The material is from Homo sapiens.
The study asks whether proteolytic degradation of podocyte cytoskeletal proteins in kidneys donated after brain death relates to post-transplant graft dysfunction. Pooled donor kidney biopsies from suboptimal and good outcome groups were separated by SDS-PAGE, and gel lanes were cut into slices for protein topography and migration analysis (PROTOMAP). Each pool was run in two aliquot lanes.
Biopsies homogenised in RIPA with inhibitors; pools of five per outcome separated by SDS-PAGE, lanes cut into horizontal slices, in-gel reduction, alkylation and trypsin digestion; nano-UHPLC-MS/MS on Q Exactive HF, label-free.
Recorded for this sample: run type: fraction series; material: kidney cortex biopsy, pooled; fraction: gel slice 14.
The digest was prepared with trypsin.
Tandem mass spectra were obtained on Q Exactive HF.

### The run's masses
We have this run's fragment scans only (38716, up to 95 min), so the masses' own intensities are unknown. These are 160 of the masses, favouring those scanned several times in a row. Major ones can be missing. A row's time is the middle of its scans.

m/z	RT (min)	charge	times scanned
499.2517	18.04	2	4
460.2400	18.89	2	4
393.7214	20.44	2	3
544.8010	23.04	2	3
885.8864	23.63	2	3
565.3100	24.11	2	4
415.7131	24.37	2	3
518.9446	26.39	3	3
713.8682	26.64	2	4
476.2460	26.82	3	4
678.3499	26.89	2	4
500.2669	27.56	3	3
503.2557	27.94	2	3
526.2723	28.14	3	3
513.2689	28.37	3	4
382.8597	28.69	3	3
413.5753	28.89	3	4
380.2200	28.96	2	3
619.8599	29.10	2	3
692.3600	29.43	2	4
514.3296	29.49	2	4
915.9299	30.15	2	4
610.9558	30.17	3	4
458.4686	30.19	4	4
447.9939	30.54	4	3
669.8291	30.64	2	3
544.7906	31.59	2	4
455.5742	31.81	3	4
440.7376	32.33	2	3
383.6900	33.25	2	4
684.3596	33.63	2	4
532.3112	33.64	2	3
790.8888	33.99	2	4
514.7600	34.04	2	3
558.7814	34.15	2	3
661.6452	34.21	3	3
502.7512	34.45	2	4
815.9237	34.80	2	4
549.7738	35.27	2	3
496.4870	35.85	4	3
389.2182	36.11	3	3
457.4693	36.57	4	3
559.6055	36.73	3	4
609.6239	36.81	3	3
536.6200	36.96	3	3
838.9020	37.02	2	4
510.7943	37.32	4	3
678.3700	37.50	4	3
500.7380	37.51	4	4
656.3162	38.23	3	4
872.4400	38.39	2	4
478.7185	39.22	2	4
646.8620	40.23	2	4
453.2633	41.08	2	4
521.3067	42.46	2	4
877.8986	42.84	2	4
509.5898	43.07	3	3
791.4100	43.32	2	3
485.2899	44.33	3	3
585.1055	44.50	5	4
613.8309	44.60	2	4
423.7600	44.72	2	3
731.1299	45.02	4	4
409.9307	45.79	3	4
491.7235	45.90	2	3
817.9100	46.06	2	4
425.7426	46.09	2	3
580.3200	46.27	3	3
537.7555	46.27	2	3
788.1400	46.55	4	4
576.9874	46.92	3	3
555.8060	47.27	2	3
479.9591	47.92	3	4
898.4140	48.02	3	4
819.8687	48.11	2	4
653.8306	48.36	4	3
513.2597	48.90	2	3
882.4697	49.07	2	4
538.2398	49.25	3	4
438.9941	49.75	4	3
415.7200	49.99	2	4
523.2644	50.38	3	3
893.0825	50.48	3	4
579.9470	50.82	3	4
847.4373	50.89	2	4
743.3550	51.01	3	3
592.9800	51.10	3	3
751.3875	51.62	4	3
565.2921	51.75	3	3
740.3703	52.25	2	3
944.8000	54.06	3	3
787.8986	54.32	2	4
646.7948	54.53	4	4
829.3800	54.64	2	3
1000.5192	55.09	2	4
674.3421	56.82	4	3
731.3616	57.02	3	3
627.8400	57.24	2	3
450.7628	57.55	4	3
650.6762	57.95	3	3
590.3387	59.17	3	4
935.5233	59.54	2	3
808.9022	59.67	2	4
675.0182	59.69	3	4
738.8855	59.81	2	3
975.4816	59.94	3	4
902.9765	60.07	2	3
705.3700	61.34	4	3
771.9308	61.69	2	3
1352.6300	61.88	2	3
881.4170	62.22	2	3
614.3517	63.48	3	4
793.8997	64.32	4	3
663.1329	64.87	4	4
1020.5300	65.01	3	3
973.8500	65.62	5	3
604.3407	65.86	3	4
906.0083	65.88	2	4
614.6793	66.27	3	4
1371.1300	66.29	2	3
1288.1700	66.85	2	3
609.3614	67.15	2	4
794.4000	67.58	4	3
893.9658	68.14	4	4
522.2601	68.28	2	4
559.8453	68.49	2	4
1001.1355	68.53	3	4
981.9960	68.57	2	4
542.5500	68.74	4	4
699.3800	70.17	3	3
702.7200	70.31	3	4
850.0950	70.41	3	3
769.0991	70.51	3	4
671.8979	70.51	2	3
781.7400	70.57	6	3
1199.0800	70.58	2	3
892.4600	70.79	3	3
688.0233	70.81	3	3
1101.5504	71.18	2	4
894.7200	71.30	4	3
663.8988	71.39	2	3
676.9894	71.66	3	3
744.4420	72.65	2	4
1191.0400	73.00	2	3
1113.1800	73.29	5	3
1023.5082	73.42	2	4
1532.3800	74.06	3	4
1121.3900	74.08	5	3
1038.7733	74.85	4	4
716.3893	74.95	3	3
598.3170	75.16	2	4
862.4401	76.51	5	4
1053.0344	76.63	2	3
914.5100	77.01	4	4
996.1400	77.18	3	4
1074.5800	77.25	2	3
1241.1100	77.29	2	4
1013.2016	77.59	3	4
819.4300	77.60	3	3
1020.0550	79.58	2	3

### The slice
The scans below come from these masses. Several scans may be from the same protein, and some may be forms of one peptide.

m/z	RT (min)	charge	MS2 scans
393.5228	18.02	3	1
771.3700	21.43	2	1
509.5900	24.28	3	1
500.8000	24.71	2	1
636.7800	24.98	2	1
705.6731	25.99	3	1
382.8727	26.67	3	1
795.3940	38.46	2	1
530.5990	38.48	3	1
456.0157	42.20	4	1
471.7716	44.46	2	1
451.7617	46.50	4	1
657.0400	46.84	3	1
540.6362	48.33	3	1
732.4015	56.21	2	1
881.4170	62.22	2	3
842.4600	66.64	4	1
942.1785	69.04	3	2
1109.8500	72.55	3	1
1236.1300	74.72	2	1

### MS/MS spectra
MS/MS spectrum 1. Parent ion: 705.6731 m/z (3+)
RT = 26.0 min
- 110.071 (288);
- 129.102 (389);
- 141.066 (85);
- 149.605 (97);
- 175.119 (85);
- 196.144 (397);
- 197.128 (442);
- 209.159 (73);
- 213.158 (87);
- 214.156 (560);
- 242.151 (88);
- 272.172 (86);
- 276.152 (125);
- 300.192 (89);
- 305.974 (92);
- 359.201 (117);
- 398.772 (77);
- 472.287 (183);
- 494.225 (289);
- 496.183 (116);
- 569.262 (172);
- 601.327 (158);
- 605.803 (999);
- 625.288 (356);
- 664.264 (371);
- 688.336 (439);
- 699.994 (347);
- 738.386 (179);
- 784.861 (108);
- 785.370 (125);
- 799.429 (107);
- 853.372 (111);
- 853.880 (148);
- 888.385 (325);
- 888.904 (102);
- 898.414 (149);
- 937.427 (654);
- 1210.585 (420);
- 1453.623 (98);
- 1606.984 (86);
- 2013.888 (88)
Best match: QLPAHDQDPSKC[Carbamidomethyl]HELSPR, very strong, 99%
Protein: Testin (TES, Q9UGI8)
Peak annotations: 110.071 H immonium | 175.119 y_1 | 214.156 a_2 | 242.151 b_2 | 272.172 y_2 | 359.201 y_3 | 472.287 y_4 | 601.327 y_5 | 605.803 y_10++ | 625.288 y_16+++ | 664.264 int. PAHDQD | 699.994 precursor-NH3+++ | 738.386 y_6 | 784.861 y_13++ | 785.370 y_13++ iso1 | 888.385 b_8-NH3 | 888.904 y_15++ | 898.414 y_7 | 937.427 y_16++ | 1210.585 y_10

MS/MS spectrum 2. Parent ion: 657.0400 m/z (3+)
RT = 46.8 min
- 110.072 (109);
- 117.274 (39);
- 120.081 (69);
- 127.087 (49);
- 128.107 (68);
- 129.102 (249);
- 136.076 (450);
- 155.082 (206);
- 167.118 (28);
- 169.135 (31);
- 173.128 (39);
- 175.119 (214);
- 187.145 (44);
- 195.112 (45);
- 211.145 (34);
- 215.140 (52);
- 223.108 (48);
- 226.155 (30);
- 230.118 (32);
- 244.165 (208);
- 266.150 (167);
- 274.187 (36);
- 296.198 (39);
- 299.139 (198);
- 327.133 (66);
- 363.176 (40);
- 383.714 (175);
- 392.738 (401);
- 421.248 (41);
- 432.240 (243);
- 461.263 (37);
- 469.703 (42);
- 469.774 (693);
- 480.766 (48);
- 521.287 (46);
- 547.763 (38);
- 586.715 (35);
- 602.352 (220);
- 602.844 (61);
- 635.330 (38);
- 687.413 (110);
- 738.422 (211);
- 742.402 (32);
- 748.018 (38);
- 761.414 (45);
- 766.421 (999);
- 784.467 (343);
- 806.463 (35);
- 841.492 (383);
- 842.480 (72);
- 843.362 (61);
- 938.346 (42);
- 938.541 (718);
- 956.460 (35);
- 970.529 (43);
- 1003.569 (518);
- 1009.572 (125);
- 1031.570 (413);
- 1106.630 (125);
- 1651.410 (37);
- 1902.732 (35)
Best match: [Acetyl]-LQSRPAAPPAPGPGQLTLR, very weak, 35%
Protein: Synaptic vesicle membrane protein VAT-1 homolog (VAT1, Q99536), if the peptide is right
Peak annotations: 127.087 int. PG-CO | 128.107 a_1 | 155.082 int. PG | 167.118 int. PP-CO | 175.119 y_1 | 187.145 int. LT-CO | 195.112 int. PP | 215.140 int. LT | 266.150 b_2-H2O | 383.714 b_7++ | 392.738 y_7++ | 421.248 y_8++ | 432.240 b_8++ | 461.263 y_9-NH3++ | 469.774 y_9++ | 480.766 b_9++ | 687.413 y_6 | 738.422 a_7 | 766.421 b_7 | 784.467 y_7 | 841.492 y_8 | 938.541 y_9 | 1003.569 a_10 | 1009.572 y_10 | 1031.570 b_10 | 1106.630 y_11

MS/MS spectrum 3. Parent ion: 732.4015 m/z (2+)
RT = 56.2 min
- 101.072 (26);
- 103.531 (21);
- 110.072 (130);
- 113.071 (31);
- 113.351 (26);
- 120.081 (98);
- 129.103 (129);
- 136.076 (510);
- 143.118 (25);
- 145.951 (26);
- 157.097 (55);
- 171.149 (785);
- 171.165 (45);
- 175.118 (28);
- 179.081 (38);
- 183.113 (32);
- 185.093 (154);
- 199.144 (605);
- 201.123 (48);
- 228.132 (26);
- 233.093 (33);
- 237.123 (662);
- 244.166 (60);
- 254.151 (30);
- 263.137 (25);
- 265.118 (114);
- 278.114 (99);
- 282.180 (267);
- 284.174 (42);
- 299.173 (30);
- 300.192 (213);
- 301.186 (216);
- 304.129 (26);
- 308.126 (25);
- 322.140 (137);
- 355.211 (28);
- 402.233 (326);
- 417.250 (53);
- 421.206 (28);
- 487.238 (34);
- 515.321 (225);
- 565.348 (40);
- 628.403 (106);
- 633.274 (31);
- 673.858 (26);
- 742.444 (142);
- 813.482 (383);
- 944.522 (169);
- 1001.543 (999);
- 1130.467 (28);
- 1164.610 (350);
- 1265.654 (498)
Best match: VVTYGMANLLTGPK, very strong, 99%
Protein: Synaptic vesicle membrane protein VAT-1 homolog (VAT1, Q99536)
Peak annotations: 129.103 y_1-H2O | 136.076 Y immonium | 171.149 a_2 | 183.113 int. VT-H2O | 199.144 b_2 | 201.123 int. VT | 228.132 int. NL | 237.123 int. TY-CO | 244.166 y_2 | 265.118 int. TY | 282.180 b_3-H2O | 299.173 int. ANL | 300.192 b_3 | 301.186 y_3 | 304.129 int. TYG-H2O | 322.140 int. TYG | 402.233 y_4 | 421.206 int. VTYG | 515.321 y_5 | 628.403 y_6 | 673.858 y_13-H2O++ | 742.444 y_7 | 813.482 y_8 | 944.522 y_9 | 1001.543 y_10 | 1164.610 y_11 | 1265.654 y_12

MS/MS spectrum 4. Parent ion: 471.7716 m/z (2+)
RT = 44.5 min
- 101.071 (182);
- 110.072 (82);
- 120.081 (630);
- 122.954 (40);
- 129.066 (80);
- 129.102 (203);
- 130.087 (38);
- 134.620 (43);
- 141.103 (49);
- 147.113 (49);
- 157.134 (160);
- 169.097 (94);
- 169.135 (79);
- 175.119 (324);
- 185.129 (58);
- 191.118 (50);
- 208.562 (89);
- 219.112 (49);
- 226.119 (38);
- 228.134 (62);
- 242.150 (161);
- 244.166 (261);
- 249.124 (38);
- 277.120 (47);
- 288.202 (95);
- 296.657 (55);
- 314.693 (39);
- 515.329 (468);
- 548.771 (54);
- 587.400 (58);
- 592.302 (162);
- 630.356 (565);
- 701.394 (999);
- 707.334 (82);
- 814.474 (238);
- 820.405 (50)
Best match: GALADNLLR, very strong, 99%
Protein: Dipeptidase 1 (DPEP1, P16444)
Peak annotations: 101.071 a_2 | 129.066 b_2 | 157.134 int. AL-CO | 175.119 y_1 | 185.129 int. AL | 228.134 int. NL | 242.150 b_3 | 288.202 y_2 | 515.329 y_4 | 630.356 y_5 | 701.394 y_6 | 814.474 y_7

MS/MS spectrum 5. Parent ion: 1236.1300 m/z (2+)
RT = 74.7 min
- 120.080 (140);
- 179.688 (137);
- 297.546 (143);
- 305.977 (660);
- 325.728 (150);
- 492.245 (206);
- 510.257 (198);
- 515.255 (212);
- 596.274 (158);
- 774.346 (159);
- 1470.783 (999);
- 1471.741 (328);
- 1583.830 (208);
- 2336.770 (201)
Best match: EPTSLMDILPTVASVSGGSLPQDR with an M+1 precursor, weak, 60%
Protein: Arylsulfatase F (ARSF, P54793), if the peptide is right
Peak annotations: 510.257 b_5-H2O | 515.255 y_4 | 774.346 b_7 | 1470.783 y_15 | 1583.830 y_16

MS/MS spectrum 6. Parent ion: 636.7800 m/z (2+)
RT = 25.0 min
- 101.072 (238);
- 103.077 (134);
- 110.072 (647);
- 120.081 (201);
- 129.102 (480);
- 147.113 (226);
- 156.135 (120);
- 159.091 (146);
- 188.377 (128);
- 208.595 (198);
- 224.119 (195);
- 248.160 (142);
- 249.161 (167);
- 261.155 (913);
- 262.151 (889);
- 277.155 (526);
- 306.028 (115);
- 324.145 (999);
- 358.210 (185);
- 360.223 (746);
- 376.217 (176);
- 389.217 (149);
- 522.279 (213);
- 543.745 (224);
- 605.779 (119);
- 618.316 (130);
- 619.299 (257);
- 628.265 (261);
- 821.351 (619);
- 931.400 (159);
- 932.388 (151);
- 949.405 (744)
Best match: WHQGLNC[Carbamidomethyl]DSR, strong, 90%
Protein: Arylsulfatase F (ARSF, P54793)
Peak annotations: 101.072 Q immonium | 110.072 H immonium | 159.091 W immonium | 262.151 y_2 | 324.145 b_2 | 543.745 y_9++ | 628.265 precursor-NH3++ | 821.351 y_7 | 931.400 y_8-H2O | 932.388 y_8-NH3 | 949.405 y_8

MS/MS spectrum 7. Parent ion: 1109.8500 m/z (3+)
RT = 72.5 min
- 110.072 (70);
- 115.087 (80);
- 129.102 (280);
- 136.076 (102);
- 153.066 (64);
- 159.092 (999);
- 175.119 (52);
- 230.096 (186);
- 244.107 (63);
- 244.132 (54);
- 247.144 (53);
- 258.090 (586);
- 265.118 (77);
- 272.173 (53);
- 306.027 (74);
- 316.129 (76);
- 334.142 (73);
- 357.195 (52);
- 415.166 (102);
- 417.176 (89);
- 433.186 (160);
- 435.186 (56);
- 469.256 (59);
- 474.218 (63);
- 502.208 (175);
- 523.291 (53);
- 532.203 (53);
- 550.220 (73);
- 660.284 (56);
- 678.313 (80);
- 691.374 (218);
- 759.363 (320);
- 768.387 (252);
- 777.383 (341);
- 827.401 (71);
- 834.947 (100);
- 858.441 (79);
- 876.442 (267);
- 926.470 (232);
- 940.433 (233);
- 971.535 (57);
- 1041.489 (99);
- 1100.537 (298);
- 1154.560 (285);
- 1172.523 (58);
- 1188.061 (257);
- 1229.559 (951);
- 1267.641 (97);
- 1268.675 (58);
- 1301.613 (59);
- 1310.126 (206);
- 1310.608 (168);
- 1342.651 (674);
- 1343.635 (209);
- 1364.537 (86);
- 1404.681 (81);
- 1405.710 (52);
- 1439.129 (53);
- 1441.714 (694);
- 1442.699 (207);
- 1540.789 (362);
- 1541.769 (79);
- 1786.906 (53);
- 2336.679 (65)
Best match: YTWPC[Carbamidomethyl]PFPMADSSPWVHITLGDGSTFQTK with an M+1 precursor, strong, 90%
Protein: Ubiquinone biosynthesis monooxygenase COQ6, mitochondrial (COQ6, Q9Y2Z9)
Peak annotations: 110.072 H immonium | 129.102 y_1-H2O | 136.076 Y immonium | 159.092 W immonium | 265.118 b_2 | 415.166 int. PMAD | 433.186 b_3-H2O | 502.208 int. PC[Carbamidomethyl]PF | 523.291 y_4 | 768.387 y_7 | 940.433 y_9 | 1154.560 y_11 | 1188.061 y_22++ | 1267.641 y_12 | 1301.613 y_24-NH3++ | 1310.126 y_24++ | 1786.906 y_16

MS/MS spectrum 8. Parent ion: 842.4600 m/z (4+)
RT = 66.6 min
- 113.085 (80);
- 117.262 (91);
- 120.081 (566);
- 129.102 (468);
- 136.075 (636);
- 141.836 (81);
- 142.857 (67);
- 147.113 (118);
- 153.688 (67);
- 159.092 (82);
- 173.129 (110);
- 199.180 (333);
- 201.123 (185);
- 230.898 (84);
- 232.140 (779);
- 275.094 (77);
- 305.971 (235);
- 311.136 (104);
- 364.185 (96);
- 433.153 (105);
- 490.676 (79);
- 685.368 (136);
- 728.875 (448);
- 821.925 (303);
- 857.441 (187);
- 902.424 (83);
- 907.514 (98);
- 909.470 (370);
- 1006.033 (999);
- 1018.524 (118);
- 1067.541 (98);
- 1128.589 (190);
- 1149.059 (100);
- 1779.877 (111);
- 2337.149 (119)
Best match: LIKEPTSLMDILPTVASVSGGSLPQDRVIDGR with an M+2 precursor, weak, 60%
Protein: Arylsulfatase F (ARSF, P54793), if the peptide is right
Peak annotations: 173.129 int. SL-CO | 199.180 a_2 | 201.123 int. SL | 232.140 y_2 | 685.368 y_13++ | 728.875 y_14++ | 821.925 y_16++ | 857.441 y_17++ | 1006.033 y_20++ | 1128.589 b_10

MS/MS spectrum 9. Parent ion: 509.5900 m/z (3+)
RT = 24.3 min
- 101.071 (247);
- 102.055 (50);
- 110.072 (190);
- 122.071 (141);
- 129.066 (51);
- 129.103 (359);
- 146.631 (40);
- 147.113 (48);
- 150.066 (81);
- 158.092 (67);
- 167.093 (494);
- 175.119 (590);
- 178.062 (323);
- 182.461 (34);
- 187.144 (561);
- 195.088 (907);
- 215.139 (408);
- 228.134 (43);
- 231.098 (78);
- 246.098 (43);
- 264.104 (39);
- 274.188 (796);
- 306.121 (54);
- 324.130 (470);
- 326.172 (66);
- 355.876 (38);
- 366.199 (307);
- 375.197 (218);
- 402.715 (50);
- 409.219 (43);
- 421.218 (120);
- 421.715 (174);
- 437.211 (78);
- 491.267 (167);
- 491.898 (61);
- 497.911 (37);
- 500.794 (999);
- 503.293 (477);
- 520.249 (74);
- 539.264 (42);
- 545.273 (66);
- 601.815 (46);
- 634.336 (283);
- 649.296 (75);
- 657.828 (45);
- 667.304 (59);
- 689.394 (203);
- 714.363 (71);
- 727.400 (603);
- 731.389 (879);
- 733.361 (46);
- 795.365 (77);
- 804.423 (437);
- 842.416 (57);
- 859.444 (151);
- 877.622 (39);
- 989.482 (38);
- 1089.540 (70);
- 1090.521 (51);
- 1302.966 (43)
Best match: GHEITEQPMKAER with an M+1 precursor, very strong, 99%
Protein: Arylsulfatase F (ARSF, P54793)
Peak annotations: 101.071 Q immonium | 102.055 E immonium | 110.072 H immonium | 158.092 y_1-NH3 | 167.093 a_2 | 175.119 y_1 | 187.144 int. IT-CO | 195.088 b_2 | 215.139 int. IT | 231.098 int. TE | 306.121 b_3-H2O | 324.130 b_3 | 366.199 y_6++ | 375.197 y_3 | 409.219 a_4 | 421.218 y_7-H2O++ | 421.715 y_7-NH3++ | 437.211 b_4 | 503.293 y_4 | 520.249 b_5-H2O | 545.273 y_9++ | 601.815 y_10++ | 634.336 y_5 | 649.296 b_6-H2O | 657.828 y_11-NH3++ | 667.304 b_6 | 714.363 y_6-NH3 | 731.389 y_6 | 795.365 b_7 | 842.416 y_7-NH3 | 859.444 y_7 | 1089.540 y_9

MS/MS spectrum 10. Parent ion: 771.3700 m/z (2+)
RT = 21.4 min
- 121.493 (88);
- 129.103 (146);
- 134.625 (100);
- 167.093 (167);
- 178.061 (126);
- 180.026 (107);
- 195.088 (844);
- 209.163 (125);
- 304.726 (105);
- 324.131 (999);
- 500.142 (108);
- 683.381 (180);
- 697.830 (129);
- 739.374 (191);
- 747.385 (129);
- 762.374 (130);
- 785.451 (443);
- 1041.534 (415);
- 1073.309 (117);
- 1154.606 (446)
Best match: GHEITEQPM[Oxidation]KAER, strong, 90%
Protein: Arylsulfatase F (ARSF, P54793)
Peak annotations: 167.093 a_2 | 195.088 b_2 | 324.131 b_3 | 683.381 y_6-CH4SO | 739.374 precursor-CH4SO++ | 747.385 y_6 | 762.374 precursor-H2O++ | 1041.534 y_9-CH4SO

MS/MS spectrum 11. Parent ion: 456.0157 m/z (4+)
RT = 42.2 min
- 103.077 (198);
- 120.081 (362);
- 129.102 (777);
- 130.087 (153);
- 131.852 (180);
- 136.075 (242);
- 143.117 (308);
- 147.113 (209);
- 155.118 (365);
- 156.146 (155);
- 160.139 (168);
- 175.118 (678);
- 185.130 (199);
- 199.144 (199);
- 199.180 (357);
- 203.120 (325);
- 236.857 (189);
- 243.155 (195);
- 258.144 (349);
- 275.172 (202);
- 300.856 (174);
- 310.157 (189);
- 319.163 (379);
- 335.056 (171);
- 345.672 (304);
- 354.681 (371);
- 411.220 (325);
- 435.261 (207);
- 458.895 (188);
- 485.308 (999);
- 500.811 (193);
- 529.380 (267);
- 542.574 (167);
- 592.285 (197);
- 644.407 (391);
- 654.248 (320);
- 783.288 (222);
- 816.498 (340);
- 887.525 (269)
Best match: QRHNTALLAATDLLKR, very strong, 99%
Protein: Ubiquinone biosynthesis monooxygenase COQ6, mitochondrial (COQ6, Q9Y2Z9)
Peak annotations: 175.118 y_1 | 310.157 b_5-H2O++ | 319.163 b_5++ | 345.672 b_6-H2O++ | 354.681 b_6++ | 411.220 b_7++ | 435.261 y_8-H2O++ | 500.811 y_9++ | 529.380 y_4 | 644.407 y_5 | 816.498 y_7 | 887.525 y_8

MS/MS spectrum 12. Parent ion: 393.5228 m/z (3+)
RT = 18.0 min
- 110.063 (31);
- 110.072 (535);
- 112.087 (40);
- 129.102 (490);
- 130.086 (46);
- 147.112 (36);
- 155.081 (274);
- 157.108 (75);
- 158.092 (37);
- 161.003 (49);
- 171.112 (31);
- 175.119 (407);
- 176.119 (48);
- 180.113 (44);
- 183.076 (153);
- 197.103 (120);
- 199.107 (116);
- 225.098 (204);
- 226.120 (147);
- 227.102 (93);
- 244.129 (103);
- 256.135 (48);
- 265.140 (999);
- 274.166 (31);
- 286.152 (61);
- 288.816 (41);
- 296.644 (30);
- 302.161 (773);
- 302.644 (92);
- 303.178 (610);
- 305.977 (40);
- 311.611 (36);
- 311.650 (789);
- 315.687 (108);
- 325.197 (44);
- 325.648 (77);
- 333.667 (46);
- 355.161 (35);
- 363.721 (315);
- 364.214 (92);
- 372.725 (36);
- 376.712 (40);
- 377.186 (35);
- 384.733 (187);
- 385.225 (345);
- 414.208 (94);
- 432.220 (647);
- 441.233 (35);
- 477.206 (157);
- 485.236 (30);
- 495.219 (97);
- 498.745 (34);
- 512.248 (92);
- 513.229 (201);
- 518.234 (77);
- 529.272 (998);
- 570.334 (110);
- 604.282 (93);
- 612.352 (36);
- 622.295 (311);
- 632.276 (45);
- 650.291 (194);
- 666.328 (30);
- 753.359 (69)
Best match: unassigned

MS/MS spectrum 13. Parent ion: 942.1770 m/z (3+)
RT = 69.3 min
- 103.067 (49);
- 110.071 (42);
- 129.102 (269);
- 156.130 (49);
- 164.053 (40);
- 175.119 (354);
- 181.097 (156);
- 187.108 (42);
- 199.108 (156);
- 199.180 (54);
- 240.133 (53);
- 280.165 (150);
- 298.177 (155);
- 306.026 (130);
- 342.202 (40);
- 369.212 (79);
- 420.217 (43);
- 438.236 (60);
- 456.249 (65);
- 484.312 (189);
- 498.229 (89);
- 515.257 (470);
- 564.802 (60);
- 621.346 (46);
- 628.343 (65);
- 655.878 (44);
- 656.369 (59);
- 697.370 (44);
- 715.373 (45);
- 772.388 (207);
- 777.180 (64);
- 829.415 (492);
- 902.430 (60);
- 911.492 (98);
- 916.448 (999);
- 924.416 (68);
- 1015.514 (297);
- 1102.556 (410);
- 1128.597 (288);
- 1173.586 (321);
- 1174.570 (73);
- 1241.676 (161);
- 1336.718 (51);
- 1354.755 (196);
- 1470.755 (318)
Best match: LIKEPTSLMDILPTVASVSGGSLPQDR, very strong, 99%
Protein: Arylsulfatase F (ARSF, P54793)
Peak annotations: 175.119 y_1 | 181.097 int. PT-H2O | 187.108 int. SV | 199.108 int. PT | 199.180 a_2 | 280.165 int. PTV-H2O | 298.177 int. PTV | 342.202 int. DIL | 369.212 int. PTVA | 484.312 b_4 | 498.229 y_4-NH3 | 515.257 y_4 | 564.802 b_10++ | 621.346 b_11++ | 628.343 y_5 | 715.373 y_6 | 772.388 y_7 | 829.415 y_8 | 916.448 y_9 | 1015.514 y_10 | 1102.556 y_11 | 1128.597 b_10 | 1173.586 y_12 | 1241.676 b_11 | 1354.755 b_12 | 1470.755 y_15

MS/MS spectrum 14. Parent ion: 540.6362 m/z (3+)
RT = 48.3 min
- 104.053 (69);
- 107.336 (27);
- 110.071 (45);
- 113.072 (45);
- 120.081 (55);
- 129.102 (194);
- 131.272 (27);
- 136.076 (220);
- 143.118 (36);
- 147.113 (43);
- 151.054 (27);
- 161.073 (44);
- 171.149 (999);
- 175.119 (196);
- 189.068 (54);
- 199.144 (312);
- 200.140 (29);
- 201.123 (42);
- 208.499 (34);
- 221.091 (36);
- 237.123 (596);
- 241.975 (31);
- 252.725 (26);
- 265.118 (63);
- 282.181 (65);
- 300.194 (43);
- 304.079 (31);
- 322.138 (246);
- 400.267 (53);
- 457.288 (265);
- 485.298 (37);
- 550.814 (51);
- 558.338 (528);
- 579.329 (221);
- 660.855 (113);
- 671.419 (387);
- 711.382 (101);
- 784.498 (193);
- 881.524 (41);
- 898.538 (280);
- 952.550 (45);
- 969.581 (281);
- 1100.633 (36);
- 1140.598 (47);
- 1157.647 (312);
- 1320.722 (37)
Against scan 3, this peptide measures about 156.10 Da heavier. Shared peaks include scan 3's b_2 and b_3. Moved by the same mass: that scan's y_2 to 400.267 (y_3 here), y_3 to 457.288 (y_4 here), y_4 to 558.338 (y_5 here), y_5 to 671.419 (y_6 here), y_6 to 784.498 (y_7 here).
Best match: VVTYGMANLLTGPKR, very strong, 99%
Protein: Synaptic vesicle membrane protein VAT-1 homolog (VAT1, Q99536)
Peak annotations: 104.053 M immonium | 136.076 Y immonium | 161.073 int. GM-CO | 171.149 a_2 | 175.119 y_1 | 189.068 int. GM | 199.144 b_2 | 201.123 int. VT | 221.091 int. YG | 237.123 int. TY-CO | 265.118 int. TY | 282.181 b_3-H2O | 300.194 b_3 | 322.138 int. TYG | 400.267 y_3 | 457.288 y_4 | 485.298 y_9++ | 550.814 y_10++ | 558.338 y_5 | 579.329 y_11++ | 660.855 y_12++ | 671.419 y_6 | 711.382 y_13++ | 784.498 y_7 | 881.524 y_8-NH3 | 898.538 y_8 | 952.550 y_9-NH3 | 969.581 y_9 | 1100.633 y_10 | 1140.598 y_11-NH3 | 1157.647 y_11 | 1320.722 y_12

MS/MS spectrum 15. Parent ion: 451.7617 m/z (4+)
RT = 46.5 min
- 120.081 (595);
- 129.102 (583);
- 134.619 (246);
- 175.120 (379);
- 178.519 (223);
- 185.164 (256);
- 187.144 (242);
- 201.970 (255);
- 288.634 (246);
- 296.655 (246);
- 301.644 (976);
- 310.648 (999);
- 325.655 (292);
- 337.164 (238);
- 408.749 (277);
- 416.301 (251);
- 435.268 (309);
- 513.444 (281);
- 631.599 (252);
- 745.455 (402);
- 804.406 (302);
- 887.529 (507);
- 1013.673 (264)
Relative to scan 11, the neutral mass is about 17.02 Da lighter. Recurring here: scan 11's y_1 and y_8. Shifted by that mass, divided by the ion's charge: scan 11's b_5++ to 310.648.
Best match: [Gln->pyro-Glu]-QRHNTALLAATDLLKR, strong, 90%
Protein: Ubiquinone biosynthesis monooxygenase COQ6, mitochondrial (COQ6, Q9Y2Z9)
Peak annotations: 175.120 y_1 | 301.644 b_5-H2O++ | 310.648 b_5++ | 337.164 b_6-H2O++ | 408.749 y_7++ | 416.301 y_3 | 435.268 y_8-H2O++ | 745.455 y_6 | 804.406 b_7 | 887.529 y_8

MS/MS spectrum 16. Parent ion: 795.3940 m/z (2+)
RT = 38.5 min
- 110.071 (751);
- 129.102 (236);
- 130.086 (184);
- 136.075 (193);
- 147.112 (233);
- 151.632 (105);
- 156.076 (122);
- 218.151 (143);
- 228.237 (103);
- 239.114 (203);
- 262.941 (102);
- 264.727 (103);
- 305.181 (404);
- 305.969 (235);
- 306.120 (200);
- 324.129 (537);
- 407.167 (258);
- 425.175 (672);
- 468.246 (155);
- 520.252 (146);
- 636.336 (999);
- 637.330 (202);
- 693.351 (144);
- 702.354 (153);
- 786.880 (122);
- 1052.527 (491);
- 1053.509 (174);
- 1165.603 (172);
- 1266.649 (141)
Best match: ADHTLSSLEPAYSAK, very strong, 99%
Protein: BRO1 domain-containing protein BROX (BROX, Q5VW32)
Peak annotations: 110.071 H immonium | 129.102 y_1-H2O | 130.086 y_1-NH3 | 136.075 Y immonium | 147.112 y_1 | 218.151 y_2 | 239.114 int. HT | 305.181 y_3 | 306.120 b_3-H2O | 324.129 b_3 | 407.167 b_4-H2O | 425.175 b_4 | 468.246 y_4 | 520.252 b_5-H2O | 636.336 y_6 | 693.351 y_13-H2O++ | 702.354 y_13++ | 786.880 precursor-NH3++ | 1052.527 y_10 | 1165.603 y_11 | 1266.649 y_12

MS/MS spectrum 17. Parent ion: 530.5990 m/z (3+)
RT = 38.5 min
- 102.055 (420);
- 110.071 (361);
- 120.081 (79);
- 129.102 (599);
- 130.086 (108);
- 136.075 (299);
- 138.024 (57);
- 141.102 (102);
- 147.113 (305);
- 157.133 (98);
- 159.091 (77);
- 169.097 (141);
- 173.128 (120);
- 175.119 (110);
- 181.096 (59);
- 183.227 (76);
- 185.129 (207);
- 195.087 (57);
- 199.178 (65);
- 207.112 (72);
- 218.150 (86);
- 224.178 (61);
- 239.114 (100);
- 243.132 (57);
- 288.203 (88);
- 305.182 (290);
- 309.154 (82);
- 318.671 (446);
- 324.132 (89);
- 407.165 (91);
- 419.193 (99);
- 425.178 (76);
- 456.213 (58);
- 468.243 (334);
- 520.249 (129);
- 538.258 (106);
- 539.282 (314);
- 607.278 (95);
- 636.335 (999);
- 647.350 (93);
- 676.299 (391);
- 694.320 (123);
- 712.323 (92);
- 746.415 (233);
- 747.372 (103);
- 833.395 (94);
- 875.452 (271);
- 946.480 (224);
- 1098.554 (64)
Same neutral mass as scan 16, at another charge and at about the same time. The peaks in common include scan 16's b_3, b_4, y_1, y_2, y_3, y_4 and y_6.
Best match: ADHTLSSLEPAYSAK, very strong, 99%
Protein: BRO1 domain-containing protein BROX (BROX, Q5VW32)
Peak annotations: 102.055 E immonium | 110.071 H immonium | 129.102 y_1-H2O | 130.086 y_1-NH3 | 136.075 Y immonium | 141.102 int. PA-CO | 147.113 y_1 | 169.097 int. PA | 218.150 y_2 | 239.114 int. HT | 243.132 int. LE | 305.182 y_3 | 318.671 y_6++ | 324.132 b_3 | 407.165 b_4-H2O | 419.193 int. PAYS | 425.178 b_4 | 468.243 y_4 | 520.249 b_5-H2O | 538.258 b_5 | 539.282 y_5 | 607.278 b_6-H2O | 636.335 y_6 | 694.320 b_7-H2O | 712.323 b_7 | 747.372 y_7-H2O

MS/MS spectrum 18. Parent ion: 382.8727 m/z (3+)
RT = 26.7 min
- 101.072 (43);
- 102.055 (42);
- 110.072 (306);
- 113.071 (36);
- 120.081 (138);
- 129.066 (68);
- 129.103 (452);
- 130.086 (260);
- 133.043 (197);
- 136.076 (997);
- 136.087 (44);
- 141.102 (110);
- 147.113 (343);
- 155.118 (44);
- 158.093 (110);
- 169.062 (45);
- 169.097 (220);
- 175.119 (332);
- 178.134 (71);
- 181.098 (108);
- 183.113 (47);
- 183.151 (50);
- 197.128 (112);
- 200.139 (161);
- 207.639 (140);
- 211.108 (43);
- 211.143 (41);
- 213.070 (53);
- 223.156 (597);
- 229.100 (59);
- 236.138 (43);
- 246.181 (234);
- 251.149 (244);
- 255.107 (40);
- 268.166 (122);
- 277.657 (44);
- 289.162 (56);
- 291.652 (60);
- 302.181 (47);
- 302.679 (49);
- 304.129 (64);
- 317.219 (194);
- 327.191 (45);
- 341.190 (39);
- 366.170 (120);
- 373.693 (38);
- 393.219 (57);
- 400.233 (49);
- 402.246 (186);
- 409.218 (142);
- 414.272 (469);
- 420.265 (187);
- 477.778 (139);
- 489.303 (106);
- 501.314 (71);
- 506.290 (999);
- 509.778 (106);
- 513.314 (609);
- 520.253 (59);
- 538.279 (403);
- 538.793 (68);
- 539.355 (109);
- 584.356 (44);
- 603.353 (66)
Best match: AGDRVM[Oxidation]VLNR, strong, 90%
Protein: Synaptic vesicle membrane protein VAT-1 homolog (VAT1, Q99536)
Peak annotations: 101.072 a_2 | 129.066 b_2 | 158.093 y_1-NH3 | 175.119 y_1 | 289.162 y_2 | 402.246 y_3 | 477.778 y_8-CH4SO++ | 501.314 y_4 | 509.778 y_8++ | 584.356 y_5-CH4SO

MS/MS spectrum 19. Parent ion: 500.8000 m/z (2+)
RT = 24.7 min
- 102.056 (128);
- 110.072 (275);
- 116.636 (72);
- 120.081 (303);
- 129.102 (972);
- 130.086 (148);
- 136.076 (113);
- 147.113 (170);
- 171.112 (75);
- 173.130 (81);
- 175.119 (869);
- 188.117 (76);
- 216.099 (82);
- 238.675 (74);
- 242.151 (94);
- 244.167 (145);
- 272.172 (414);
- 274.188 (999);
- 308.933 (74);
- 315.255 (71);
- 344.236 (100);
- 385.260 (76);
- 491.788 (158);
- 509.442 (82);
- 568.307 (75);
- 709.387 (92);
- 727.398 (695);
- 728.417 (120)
Best match: KKQQDVVR, moderate, 75%
Protein: SH3 domain-binding glutamic acid-rich-like protein 2 (SH3BGRL2, Q9UJC5), if the peptide is right
Peak annotations: 175.119 y_1 | 274.188 y_2 | 385.260 b_3 | 491.788 precursor-H2O++ | 709.387 b_6-H2O | 727.398 b_6

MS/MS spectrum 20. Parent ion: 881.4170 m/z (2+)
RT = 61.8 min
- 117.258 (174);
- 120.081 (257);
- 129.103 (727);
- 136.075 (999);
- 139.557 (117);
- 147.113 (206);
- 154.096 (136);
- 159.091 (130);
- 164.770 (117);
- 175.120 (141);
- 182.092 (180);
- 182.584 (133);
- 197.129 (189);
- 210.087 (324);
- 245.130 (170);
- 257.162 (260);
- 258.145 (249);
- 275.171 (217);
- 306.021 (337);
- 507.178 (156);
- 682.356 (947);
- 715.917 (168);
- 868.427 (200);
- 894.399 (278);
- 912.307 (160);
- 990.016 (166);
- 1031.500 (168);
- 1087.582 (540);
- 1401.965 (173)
Best match: no confident match

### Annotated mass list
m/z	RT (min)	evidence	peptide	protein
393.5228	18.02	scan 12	not assigned	-
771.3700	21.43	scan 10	GHEITEQPM[Oxidation]KAER	ARSF
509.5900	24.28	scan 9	GHEITEQPMKAER with an M+1 precursor	ARSF
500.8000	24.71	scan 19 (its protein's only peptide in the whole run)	KKQQDVVR (uncertain)	SH3BGRL2, if the peptide is right (rests on one peptide)
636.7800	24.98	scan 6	WHQGLNC[Carbamidomethyl]DSR	ARSF
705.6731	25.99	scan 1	QLPAHDQDPSKC[Carbamidomethyl]HELSPR	TES
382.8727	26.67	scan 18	AGDRVM[Oxidation]VLNR	VAT1
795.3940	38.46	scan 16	ADHTLSSLEPAYSAK	BROX
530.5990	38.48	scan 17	ADHTLSSLEPAYSAK	BROX
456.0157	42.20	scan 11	QRHNTALLAATDLLKR	COQ6
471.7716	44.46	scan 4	GALADNLLR	DPEP1
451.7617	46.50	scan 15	[Gln->pyro-Glu]-QRHNTALLAATDLLKR	COQ6
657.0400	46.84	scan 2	[Acetyl]-LQSRPAAPPAPGPGQLTLR (only a guess)	VAT1, if the peptide is right
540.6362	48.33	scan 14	VVTYGMANLLTGPKR	VAT1
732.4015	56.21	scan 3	VVTYGMANLLTGPK	VAT1
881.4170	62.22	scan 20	not assigned	-
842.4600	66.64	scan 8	LIKEPTSLMDILPTVASVSGGSLPQDRVIDGR with an M+2 precursor (uncertain)	ARSF, if the peptide is right
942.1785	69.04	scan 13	LIKEPTSLMDILPTVASVSGGSLPQDR	ARSF
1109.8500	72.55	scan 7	YTWPC[Carbamidomethyl]PFPMADSSPWVHITLGDGSTFQTK with an M+1 precursor	COQ6
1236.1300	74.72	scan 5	EPTSLMDILPTVASVSGGSLPQDR with an M+1 precursor (uncertain)	ARSF, if the peptide is right

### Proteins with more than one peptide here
- Scans 3, 14 and 18: 3 peptides of Synaptic vesicle membrane protein VAT-1 homolog (VAT1, Q99536). These scans cover residues 130-139 and 282-296 of its 393 residues. Scan 2 may belong here too.
- Scans 6, 9, 10 and 13: 3 peptides of Arylsulfatase F (ARSF, P54793). These scans cover residues 138-147, 250-262 and 396-422 of its 590 residues. Scans 5 and 8 may belong here too.
- Scans 7, 11 and 15: 2 peptides of Ubiquinone biosynthesis monooxygenase COQ6, mitochondrial (COQ6, Q9Y2Z9). These scans cover residues 174-202 and 417-432 of its 468 residues.